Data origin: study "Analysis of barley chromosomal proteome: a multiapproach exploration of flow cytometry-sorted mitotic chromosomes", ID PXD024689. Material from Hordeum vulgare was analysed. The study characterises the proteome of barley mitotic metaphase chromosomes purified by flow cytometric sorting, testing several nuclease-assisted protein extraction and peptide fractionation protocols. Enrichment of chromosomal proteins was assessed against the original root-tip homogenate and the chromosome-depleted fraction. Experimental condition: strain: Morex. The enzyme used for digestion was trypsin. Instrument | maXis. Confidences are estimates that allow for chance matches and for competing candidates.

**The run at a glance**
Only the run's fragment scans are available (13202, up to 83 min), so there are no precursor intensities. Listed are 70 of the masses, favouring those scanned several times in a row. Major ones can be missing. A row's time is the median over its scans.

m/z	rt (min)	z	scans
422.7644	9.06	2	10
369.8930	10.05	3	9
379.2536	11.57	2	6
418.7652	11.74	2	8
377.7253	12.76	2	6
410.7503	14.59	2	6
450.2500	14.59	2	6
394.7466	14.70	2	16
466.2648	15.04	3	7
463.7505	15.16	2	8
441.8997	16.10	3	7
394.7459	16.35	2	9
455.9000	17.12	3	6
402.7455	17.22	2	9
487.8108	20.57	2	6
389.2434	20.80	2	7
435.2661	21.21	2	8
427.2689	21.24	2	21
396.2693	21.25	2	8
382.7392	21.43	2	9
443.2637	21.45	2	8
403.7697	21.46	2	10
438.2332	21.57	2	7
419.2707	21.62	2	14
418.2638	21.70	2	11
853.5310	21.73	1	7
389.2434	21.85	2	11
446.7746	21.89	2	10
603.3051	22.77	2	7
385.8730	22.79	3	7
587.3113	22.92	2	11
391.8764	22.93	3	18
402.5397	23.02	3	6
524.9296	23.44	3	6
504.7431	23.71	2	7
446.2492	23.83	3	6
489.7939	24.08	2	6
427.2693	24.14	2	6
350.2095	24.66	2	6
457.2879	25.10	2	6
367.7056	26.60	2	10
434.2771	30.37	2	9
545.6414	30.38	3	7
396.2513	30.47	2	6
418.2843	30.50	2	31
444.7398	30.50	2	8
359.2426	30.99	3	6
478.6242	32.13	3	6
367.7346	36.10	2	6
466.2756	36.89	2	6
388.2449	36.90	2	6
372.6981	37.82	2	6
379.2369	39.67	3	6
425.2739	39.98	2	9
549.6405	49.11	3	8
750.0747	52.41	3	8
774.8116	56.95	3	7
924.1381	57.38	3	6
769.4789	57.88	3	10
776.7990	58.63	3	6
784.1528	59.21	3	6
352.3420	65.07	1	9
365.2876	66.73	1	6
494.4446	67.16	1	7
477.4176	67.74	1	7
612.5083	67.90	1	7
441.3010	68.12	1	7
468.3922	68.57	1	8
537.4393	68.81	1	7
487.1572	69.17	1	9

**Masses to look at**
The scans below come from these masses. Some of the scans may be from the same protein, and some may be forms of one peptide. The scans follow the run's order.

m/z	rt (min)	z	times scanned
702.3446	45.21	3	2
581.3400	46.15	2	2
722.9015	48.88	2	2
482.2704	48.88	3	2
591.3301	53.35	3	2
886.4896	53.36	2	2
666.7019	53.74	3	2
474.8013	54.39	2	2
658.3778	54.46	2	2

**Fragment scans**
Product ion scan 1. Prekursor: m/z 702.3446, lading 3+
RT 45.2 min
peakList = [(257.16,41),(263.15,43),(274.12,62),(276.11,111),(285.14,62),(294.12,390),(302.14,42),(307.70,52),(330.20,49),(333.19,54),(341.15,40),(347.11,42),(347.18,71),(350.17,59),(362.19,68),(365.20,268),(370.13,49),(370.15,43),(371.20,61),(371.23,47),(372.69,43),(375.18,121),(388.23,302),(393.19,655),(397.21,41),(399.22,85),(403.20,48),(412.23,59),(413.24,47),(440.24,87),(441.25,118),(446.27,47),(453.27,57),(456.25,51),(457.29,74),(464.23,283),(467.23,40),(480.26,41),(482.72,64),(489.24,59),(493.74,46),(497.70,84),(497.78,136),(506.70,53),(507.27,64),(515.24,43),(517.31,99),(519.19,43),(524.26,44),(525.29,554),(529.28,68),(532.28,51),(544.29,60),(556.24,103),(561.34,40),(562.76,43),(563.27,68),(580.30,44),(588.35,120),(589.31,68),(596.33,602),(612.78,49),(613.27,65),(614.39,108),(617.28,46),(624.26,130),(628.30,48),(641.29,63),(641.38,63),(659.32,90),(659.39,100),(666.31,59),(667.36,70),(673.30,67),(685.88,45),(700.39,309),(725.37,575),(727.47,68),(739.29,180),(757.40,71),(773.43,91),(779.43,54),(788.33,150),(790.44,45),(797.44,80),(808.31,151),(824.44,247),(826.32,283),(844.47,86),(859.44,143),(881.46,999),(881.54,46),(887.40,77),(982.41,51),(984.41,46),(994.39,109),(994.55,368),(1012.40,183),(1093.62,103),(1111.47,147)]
Peaks accounted for: no ion series assigned
Shortlist: not identified

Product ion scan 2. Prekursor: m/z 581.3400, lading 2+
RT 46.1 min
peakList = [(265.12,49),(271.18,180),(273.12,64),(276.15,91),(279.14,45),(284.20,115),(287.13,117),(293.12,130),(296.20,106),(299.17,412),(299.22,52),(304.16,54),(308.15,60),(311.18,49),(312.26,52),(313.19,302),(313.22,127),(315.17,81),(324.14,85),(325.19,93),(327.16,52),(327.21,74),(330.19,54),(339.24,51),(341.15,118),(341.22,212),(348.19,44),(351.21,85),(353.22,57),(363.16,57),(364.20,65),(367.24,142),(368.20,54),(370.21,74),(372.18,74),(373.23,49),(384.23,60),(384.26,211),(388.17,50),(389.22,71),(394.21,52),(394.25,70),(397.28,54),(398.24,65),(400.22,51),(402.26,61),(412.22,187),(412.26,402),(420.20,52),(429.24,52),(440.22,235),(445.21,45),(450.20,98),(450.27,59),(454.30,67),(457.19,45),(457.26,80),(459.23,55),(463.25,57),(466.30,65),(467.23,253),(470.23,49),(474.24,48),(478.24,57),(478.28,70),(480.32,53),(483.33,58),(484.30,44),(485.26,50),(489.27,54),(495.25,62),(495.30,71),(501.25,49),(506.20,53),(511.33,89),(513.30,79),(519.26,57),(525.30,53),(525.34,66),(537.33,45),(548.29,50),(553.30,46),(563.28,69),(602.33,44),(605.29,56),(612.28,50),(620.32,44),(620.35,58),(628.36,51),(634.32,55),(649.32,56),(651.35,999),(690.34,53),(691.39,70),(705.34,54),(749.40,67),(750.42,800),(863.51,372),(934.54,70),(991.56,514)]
Peaks accounted for: 467.23 [y3] | 651.35 [y5] | 750.42 [y6] | 863.51 [y7] | 934.54 [y8] | 991.56 [y9] | 299.17 [b4] | 412.26 [b5] | 511.33 [b6] | 287.13 [y2-NH3] | 450.20 [y3-NH3] | 563.28 [y4-NH3] | 634.32 [y5-NH3] | 271.18 [a4] | 384.26 [a5] | 483.33 [a6] | 265.12 [internal YE-CO] | 284.20 [internal ALV] | 293.12 [internal YE] | 341.22 [internal VGAL] | 348.19 [internal ALY]
Shortlist:
* AVGALVALYER, probability 0.99
From: Glucose-6-phosphate isomerase (LOC123398933, A0A8I6Y2R3)

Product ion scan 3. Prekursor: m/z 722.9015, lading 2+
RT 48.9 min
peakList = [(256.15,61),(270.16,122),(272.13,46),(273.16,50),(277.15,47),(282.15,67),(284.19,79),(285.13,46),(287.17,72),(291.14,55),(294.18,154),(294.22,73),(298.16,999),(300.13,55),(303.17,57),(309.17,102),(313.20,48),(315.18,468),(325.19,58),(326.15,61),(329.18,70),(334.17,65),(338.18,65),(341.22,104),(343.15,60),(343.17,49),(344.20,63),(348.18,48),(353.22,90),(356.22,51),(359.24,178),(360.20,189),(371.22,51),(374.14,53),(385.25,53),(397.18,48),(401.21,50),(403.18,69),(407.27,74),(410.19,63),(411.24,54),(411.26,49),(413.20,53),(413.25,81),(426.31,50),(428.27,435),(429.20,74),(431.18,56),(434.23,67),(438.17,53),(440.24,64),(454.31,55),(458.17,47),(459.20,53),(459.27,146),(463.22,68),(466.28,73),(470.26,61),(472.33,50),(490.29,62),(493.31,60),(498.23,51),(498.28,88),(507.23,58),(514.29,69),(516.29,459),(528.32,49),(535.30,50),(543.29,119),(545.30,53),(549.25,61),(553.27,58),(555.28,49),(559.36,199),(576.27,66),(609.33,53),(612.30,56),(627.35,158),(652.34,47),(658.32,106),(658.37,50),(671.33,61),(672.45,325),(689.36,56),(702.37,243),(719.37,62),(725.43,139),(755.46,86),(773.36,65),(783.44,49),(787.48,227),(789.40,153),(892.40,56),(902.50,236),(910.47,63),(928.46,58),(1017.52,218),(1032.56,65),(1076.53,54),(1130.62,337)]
Peaks accounted for: 359.24 [y3] | 472.33 [y4] | 559.36 [y5] | 672.45 [y6] | 787.48 [y7] | 902.50 [y8] | 1017.52 [y9] | 1130.62 [y10] | 315.18 [b2] | 428.27 [b3] | 543.29 [b4] | 658.32 [b5] | 773.36 [b6] | 298.16 [b2-NH3] | 411.24 [b3-NH3] | 385.25 [internal SIIA] | 431.18 [internal DDIS]
Shortlist:
* WKLDDDISIIAR, probability 0.99
From: Predicted protein (F2DF10)

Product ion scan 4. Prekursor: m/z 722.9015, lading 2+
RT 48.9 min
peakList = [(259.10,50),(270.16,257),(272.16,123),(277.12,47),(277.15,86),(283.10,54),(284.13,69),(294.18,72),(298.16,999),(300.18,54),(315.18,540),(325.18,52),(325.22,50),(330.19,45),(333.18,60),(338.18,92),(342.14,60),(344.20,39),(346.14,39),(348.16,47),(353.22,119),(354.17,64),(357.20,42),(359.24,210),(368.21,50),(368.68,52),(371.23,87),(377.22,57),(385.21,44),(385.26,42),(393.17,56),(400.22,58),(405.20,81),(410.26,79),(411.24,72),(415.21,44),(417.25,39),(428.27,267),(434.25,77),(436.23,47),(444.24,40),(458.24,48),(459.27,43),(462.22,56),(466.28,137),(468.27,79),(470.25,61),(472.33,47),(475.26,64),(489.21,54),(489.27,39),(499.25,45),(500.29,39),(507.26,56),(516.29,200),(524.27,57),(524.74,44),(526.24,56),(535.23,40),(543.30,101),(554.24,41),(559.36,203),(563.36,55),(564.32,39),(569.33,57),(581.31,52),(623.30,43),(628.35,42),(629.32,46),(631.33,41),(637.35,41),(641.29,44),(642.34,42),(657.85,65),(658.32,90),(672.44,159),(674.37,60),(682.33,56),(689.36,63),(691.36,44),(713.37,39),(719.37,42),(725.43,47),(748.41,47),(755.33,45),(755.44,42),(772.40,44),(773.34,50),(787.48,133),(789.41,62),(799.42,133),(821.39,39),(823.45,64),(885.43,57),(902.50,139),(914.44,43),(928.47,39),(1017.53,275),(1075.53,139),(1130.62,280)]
The same precursor as scan 3 and at about the same time. Shared peaks include that scan's y3, y4, y5, y6, y7, y8, y9 and y10.
Peaks accounted for: 359.24 [y3] | 472.33 [y4] | 559.36 [y5] | 672.44 [y6] | 787.48 [y7] | 902.50 [y8] | 1017.53 [y9] | 1130.62 [y10] | 315.18 [b2] | 428.27 [b3] | 543.30 [b4] | 658.32 [b5] | 773.34 [b6] | 298.16 [b2-NH3] | 410.26 [b3-H2O] | 411.24 [b3-NH3] | 641.29 [b5-NH3] | 755.33 [b6-H2O]
Shortlist:
* WKLDDDISIIAR, probability 0.99
From: Predicted protein (F2DF10)

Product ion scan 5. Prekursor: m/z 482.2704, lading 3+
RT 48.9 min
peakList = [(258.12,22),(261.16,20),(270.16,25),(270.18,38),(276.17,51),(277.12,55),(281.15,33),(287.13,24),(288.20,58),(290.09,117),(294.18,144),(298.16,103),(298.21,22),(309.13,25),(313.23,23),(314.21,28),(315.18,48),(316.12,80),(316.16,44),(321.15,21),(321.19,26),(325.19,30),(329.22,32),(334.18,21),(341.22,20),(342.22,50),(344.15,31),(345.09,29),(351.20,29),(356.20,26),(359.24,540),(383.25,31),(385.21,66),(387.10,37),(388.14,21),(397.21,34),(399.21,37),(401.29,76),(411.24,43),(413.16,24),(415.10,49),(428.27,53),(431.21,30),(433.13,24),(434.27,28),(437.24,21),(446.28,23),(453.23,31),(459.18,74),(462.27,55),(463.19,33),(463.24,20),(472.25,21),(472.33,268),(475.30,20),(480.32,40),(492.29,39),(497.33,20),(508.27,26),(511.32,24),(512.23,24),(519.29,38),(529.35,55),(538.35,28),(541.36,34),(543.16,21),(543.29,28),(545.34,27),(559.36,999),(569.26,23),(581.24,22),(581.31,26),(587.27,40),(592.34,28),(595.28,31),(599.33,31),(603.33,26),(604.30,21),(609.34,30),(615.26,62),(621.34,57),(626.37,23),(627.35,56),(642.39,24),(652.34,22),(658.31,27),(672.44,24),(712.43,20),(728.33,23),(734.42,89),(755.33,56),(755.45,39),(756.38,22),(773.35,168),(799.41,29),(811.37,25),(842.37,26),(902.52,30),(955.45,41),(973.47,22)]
The same neutral mass as scan 3, in a different charge state and at about the same time. Shared peaks include that scan's b2, b3, b4, b6, y3, y4, y5 and y6.
Peaks accounted for: 359.24 [y3] | 472.33 [y4] | 559.36 [y5] | 672.44 [y6] | 315.18 [b2] | 428.27 [b3] | 543.29 [b4] | 773.35 [b6] | 973.47 [b8] | 342.22 [y3-NH3] | 621.34 [y11-NH3^2] | 298.16 [b2-NH3] | 411.24 [b3-NH3] | 321.15 [b5-NH3^2] | 755.33 [b6-H2O] | 955.45 [b8-H2O] | 298.21 [internal IIA] | 314.21 [internal ISI] | 344.15 [internal LDD] | 459.18 [internal LDDD]
Shortlist:
* WKLDDDISIIAR, probability 0.98
From: Predicted protein (F2DF10)

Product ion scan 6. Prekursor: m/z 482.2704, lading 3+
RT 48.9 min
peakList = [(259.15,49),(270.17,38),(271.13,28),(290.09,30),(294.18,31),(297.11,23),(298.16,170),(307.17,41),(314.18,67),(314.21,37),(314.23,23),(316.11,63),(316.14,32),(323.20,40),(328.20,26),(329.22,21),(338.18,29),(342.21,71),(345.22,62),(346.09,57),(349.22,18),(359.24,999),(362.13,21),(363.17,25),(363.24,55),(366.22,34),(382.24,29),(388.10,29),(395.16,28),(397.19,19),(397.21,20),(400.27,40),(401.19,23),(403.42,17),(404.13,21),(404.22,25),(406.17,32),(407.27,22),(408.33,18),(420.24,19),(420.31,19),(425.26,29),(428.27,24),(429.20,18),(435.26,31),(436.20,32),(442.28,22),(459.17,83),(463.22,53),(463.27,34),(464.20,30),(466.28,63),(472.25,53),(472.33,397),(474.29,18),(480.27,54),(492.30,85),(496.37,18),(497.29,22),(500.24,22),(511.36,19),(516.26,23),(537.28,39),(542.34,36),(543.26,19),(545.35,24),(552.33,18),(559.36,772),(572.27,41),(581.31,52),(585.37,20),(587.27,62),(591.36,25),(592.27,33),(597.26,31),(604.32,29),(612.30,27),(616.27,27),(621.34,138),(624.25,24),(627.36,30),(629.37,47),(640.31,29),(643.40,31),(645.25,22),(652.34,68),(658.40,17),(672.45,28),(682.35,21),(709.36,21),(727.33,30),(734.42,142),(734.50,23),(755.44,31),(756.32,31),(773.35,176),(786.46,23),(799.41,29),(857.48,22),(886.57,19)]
Same precursor as scan 5 and at about the same time. The peaks in common include scan 5's b3, b6, y3, y4, y5 and y6.
Peaks accounted for: 359.24 [y3] | 472.33 [y4] | 559.36 [y5] | 672.45 [y6] | 420.24 [y11^3] | 428.27 [b3] | 773.35 [b6] | 342.21 [y3-NH3] | 542.34 [y5-NH3] | 298.16 [b2-NH3] | 640.31 [b5-H2O] | 756.32 [b6-NH3] | 400.27 [a3] | 314.21 [internal ISI] | 346.09 [internal DDD] | 472.25 [internal KLDD]
Shortlist:
* WKLDDDISIIAR, probability 0.90
From: Predicted protein (F2DF10)

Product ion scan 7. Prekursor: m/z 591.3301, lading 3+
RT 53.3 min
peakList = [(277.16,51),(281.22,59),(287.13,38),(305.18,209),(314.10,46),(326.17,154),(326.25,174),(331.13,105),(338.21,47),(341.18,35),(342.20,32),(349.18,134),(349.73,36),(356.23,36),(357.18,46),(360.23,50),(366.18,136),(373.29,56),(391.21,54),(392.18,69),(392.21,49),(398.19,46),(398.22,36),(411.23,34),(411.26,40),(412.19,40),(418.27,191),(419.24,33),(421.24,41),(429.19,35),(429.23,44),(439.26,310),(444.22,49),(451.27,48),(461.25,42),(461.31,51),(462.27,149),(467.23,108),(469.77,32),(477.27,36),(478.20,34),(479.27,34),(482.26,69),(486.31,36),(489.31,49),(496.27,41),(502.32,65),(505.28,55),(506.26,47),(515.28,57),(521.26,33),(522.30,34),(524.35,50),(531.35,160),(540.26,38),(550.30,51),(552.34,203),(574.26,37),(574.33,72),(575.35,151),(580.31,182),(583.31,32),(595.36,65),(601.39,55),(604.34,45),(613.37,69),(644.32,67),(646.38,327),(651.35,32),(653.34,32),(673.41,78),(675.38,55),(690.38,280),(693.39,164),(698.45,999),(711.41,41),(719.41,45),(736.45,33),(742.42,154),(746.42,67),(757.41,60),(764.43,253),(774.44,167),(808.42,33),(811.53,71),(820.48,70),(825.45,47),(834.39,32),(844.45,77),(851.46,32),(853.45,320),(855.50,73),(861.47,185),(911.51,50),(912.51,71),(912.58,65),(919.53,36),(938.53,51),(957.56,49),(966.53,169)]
Peaks accounted for: 305.18 [y3] | 418.27 [y4] | 531.35 [y5] | 646.38 [y6] | 774.44 [y7] | 861.47 [y8] | 467.23 [b4] | 580.31 [b5] | 693.39 [b6] | 764.43 [b7] | 911.51 [b8] | 757.41 [y7-NH3] | 844.45 [y8-NH3] | 675.38 [b6-H2O] | 746.42 [b7-H2O] | 331.13 [internal SQD] | 342.20 [internal DII] | 366.18 [internal IDH] | 479.27 [internal IDHI]
Shortlist:
* TIDHILAFSQDIISAK, probability 0.99
From: Glucose-6-phosphate isomerase (LOC123398933, A0A8I6Y2R3)

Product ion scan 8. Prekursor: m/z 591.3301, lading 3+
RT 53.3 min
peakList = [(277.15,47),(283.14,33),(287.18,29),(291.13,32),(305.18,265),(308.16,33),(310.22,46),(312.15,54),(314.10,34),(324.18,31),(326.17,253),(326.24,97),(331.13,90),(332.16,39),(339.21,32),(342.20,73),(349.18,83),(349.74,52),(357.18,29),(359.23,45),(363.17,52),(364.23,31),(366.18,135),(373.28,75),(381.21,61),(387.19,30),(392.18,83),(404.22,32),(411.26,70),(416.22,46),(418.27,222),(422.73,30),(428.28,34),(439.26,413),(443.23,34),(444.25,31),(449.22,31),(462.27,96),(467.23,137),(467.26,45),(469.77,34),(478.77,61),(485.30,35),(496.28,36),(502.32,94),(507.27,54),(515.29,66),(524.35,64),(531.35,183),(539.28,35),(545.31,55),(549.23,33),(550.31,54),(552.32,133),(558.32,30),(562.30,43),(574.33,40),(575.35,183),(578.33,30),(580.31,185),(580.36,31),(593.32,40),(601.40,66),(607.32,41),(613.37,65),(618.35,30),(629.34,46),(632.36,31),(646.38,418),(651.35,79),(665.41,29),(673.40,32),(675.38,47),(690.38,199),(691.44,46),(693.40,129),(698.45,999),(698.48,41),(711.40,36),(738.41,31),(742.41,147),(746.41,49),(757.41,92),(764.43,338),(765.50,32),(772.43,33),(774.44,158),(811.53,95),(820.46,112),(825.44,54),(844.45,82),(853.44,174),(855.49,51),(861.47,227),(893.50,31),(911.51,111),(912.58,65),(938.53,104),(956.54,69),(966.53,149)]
The same precursor as scan 7 and at about the same time. Recurring here: that scan's b7, b8, y3, y4, y5, y6, y7 and y8.
Peaks accounted for: 305.18 [y3] | 418.27 [y4] | 531.35 [y5] | 646.38 [y6] | 774.44 [y7] | 861.47 [y8] | 467.23 [b4] | 580.31 [b5] | 693.40 [b6] | 764.43 [b7] | 911.51 [b8] | 287.18 [y3-H2O] | 757.41 [y7-NH3] | 844.45 [y8-NH3] | 422.73 [y8-NH3^2] | 449.22 [b4-H2O] | 562.30 [b5-H2O] | 675.38 [b6-H2O] | 746.41 [b7-H2O] | 893.50 [b8-H2O] | 342.20 [internal DII] | 357.18 [internal QDI] | 363.17 [internal FSQ] | 364.23 [internal HIL] | 366.18 [internal IDH]
Shortlist:
* TIDHILAFSQDIISAK, probability 0.99
From: Glucose-6-phosphate isomerase (LOC123398933, A0A8I6Y2R3)

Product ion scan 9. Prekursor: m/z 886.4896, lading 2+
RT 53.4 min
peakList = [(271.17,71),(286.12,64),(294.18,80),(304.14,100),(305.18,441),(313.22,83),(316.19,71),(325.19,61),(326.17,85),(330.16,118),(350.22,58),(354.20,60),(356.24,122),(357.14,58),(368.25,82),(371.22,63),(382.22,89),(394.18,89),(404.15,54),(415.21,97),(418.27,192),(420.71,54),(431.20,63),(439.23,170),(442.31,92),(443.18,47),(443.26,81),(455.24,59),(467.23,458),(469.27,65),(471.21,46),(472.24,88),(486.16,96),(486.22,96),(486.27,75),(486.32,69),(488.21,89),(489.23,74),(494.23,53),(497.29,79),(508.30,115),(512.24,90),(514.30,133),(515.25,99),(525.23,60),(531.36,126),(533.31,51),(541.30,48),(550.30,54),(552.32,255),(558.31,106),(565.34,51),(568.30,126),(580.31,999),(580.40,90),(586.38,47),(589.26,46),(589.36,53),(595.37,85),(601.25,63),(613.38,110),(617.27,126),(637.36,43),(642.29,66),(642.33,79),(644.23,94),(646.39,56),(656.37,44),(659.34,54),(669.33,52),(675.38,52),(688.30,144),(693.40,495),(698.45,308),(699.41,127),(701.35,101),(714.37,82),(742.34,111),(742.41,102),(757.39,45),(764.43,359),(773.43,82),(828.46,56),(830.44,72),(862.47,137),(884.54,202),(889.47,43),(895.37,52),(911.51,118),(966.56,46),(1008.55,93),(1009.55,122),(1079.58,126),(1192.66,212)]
Same neutral mass as scan 7, in a different charge state and at about the same time. Shared peaks include scan 7's b5, b6, b7, b8, y3, y4, y5 and y6.
Peaks accounted for: 305.18 [y3] | 418.27 [y4] | 531.36 [y5] | 646.39 [y6] | 1008.55 [y9] | 1079.58 [y10] | 1192.66 [y11] | 330.16 [b3] | 467.23 [b4] | 580.31 [b5] | 693.40 [b6] | 764.43 [b7] | 911.51 [b8] | 675.38 [b6-H2O] | 669.33 [b12-NH3^2] | 439.23 [a4] | 552.32 [a5]
Shortlist:
* TIDHILAFSQDIISAK, probability 0.99
From: Glucose-6-phosphate isomerase (LOC123398933, A0A8I6Y2R3)

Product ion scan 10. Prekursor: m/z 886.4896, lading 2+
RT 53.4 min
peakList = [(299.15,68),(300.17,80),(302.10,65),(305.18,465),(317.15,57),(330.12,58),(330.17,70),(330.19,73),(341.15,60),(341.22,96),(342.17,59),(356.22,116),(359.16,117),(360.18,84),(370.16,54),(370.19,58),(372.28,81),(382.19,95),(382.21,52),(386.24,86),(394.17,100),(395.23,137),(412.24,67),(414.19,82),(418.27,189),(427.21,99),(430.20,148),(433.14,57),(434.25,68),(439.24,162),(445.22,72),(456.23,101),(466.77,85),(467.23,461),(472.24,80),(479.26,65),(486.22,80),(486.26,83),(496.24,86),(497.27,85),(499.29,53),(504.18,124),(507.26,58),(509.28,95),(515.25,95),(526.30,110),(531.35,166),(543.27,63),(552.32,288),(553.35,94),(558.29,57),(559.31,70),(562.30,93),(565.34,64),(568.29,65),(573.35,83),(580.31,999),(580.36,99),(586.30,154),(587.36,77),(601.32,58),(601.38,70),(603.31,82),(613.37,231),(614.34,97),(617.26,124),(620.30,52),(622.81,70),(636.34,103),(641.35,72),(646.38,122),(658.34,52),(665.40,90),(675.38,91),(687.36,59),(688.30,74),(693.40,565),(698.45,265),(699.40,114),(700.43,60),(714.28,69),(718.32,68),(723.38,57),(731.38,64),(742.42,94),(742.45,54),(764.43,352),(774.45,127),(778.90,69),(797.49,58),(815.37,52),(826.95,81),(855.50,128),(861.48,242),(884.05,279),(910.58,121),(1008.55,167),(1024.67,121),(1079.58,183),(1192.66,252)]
The same precursor as scan 9 and at about the same time. The peaks in common include that scan's b7, y3, y4, y5, y6, y9, y10 and y11.
Peaks accounted for: 305.18 [y3] | 418.27 [y4] | 531.35 [y5] | 646.38 [y6] | 774.45 [y7] | 861.48 [y8] | 1008.55 [y9] | 1079.58 [y10] | 1192.66 [y11] | 330.17 [b3] | 467.23 [b4] | 580.31 [b5] | 693.40 [b6] | 764.43 [b7] | 826.95 [y15-H2O^2] | 562.30 [b5-H2O] | 675.38 [b6-H2O] | 552.32 [a5] | 665.40 [a6] | 479.26 [internal IDHI]
Shortlist:
* TIDHILAFSQDIISAK, probability 0.99
From: Glucose-6-phosphate isomerase (LOC123398933, A0A8I6Y2R3)

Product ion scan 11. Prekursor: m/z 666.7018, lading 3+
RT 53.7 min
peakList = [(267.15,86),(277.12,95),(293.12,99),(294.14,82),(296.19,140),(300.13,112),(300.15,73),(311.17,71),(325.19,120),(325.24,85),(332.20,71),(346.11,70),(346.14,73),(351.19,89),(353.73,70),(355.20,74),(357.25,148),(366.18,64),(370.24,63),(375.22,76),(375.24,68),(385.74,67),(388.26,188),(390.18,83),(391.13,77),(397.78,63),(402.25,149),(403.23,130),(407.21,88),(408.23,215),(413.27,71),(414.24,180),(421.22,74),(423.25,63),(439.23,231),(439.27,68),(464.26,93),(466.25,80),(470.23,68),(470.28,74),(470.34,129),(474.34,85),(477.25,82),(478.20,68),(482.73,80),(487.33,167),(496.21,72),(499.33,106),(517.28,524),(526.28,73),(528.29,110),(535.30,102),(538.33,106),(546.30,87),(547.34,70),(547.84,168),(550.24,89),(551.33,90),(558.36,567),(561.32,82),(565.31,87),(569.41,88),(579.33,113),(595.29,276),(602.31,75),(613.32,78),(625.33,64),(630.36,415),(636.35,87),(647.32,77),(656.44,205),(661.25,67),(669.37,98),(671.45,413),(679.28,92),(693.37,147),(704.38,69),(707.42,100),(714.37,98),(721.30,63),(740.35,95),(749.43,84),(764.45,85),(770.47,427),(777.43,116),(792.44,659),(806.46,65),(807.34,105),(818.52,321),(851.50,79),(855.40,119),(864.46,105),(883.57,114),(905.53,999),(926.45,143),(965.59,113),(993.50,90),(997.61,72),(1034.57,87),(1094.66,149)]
Peaks accounted for: 388.26 [y3] | 487.33 [y4] | 558.36 [y5] | 671.45 [y6] | 818.52 [y7] | 965.59 [y8] | 547.34 [y10^2] | 704.38 [b6]
Shortlist:
* IIPHDQNSGAFFIAVLQK, probability 0.90
From: SAM-dependent MTase RsmB/NOP-type domain-containing protein (LOC123399035, A0A8I6XTH8)

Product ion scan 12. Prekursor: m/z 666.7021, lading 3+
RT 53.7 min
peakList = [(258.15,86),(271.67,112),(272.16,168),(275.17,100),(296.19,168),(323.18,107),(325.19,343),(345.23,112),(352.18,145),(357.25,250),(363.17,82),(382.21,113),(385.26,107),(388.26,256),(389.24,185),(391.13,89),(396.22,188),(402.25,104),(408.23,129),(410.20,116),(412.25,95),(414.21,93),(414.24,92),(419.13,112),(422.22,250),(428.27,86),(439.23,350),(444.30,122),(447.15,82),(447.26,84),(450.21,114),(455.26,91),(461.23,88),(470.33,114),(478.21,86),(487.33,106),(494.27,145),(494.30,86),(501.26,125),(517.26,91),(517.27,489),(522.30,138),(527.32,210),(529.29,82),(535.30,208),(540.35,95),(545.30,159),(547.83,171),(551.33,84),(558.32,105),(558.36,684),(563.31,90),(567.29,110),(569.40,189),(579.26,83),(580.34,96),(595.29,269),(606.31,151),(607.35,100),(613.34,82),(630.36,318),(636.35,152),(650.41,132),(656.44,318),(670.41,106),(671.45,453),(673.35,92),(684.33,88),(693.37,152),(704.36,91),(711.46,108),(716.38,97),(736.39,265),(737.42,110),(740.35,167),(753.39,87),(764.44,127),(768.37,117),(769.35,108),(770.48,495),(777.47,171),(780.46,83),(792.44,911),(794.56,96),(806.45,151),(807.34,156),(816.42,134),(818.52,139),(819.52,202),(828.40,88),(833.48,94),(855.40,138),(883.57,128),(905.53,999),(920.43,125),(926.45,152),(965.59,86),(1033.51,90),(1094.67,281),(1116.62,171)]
The same precursor as scan 11 and at about the same time. Recurring here: that scan's y3, y4, y5, y6, y7 and y8.
Peaks accounted for: 275.17 [y2] | 388.26 [y3] | 487.33 [y4] | 558.36 [y5] | 671.45 [y6] | 818.52 [y7] | 965.59 [y8] | 1033.51 [b10] | 517.26 [b10^2] | 258.15 [y2-NH3]
Shortlist:
* IIPHDQNSGAFFIAVLQK, probability 0.90
From: SAM-dependent MTase RsmB/NOP-type domain-containing protein (LOC123399035, A0A8I6XTH8)

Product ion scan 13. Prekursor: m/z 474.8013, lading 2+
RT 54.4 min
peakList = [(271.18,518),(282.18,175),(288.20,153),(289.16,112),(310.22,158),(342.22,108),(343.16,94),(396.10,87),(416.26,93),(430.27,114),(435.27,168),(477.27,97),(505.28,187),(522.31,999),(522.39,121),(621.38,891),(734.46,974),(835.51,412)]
Peaks accounted for: 288.20 [y2] | 435.27 [y3] | 522.31 [y4] | 621.38 [y5] | 734.46 [y6] | 835.51 [y7] | 271.18 [y2-NH3] | 505.28 [y4-NH3] | 310.22 [b3-H2O]
Shortlist:
* ITLVSFLR, probability 0.99
From: Predicted protein (LOC123395751, F2CYA0)

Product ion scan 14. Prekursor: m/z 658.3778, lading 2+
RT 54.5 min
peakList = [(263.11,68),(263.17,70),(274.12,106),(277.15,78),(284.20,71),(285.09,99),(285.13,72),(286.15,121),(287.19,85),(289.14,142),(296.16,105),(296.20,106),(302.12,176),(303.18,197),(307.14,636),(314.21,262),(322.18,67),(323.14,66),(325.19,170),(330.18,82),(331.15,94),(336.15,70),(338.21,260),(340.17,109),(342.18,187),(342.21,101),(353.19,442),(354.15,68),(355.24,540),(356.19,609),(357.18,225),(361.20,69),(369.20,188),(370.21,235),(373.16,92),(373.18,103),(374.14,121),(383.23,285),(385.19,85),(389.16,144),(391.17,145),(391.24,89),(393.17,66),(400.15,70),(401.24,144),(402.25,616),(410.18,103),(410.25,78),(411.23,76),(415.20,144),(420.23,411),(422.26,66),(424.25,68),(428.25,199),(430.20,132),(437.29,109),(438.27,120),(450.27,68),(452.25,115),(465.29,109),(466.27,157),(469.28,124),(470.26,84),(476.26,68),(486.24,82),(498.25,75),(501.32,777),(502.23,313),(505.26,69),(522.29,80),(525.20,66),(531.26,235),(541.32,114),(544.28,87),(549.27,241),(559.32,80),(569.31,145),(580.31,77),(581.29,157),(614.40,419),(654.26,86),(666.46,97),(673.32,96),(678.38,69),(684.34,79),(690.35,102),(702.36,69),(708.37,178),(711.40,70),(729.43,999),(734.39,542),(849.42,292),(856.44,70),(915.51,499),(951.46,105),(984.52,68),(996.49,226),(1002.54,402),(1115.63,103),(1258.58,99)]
Peaks accounted for: 303.18 [y2] | 402.25 [y3] | 501.32 [y4] | 614.40 [y5] | 729.43 [y6] | 915.51 [y7] | 1002.54 [y8] | 1115.63 [y9] | 314.21 [b3] | 401.24 [b4] | 702.36 [b6] | 286.15 [y2-NH3] | 984.52 [y8-H2O] | 296.20 [b3-H2O] | 383.23 [b4-H2O] | 569.31 [b5-H2O] | 684.34 [b6-H2O] | 415.20 [internal WDI] | 502.23 [internal LSWD]
Shortlist:
* SILSWDIVVQR, probability 0.99
From: Predicted protein (F2DF10)

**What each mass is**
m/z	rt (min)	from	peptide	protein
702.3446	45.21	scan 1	unknown	-
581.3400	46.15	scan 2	AVGALVALYER	Glucose-6-phosphate isomerase (A0A8I6Y2R3)
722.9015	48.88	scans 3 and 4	WKLDDDISIIAR	Predicted protein (F2DF10)
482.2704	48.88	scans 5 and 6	WKLDDDISIIAR	Predicted protein (F2DF10)
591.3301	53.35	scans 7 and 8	TIDHILAFSQDIISAK	Glucose-6-phosphate isomerase (A0A8I6Y2R3)
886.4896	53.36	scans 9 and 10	TIDHILAFSQDIISAK	Glucose-6-phosphate isomerase (A0A8I6Y2R3)
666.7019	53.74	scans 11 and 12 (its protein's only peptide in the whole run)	IIPHDQNSGAFFIAVLQK	SAM-dependent MTase RsmB/NOP-type domain-containing protein (A0A8I6XTH8) (rests on one peptide)
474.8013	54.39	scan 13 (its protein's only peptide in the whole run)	ITLVSFLR	Predicted protein (F2CYA0) (rests on one peptide)
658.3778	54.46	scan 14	SILSWDIVVQR	Predicted protein (F2DF10)

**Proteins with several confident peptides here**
- Scans 2, 7, 8, 9 and 10: 2 peptides of Glucose-6-phosphate isomerase (LOC123398933, A0A8I6Y2R3). These scans cover residues 162-177 and 497-507 of its 615 residues.
- Scans 3, 4, 5, 6 and 14: 2 peptides of Predicted protein (F2DF10). These scans cover residues 291-301 and 390-401 of its 609 residues.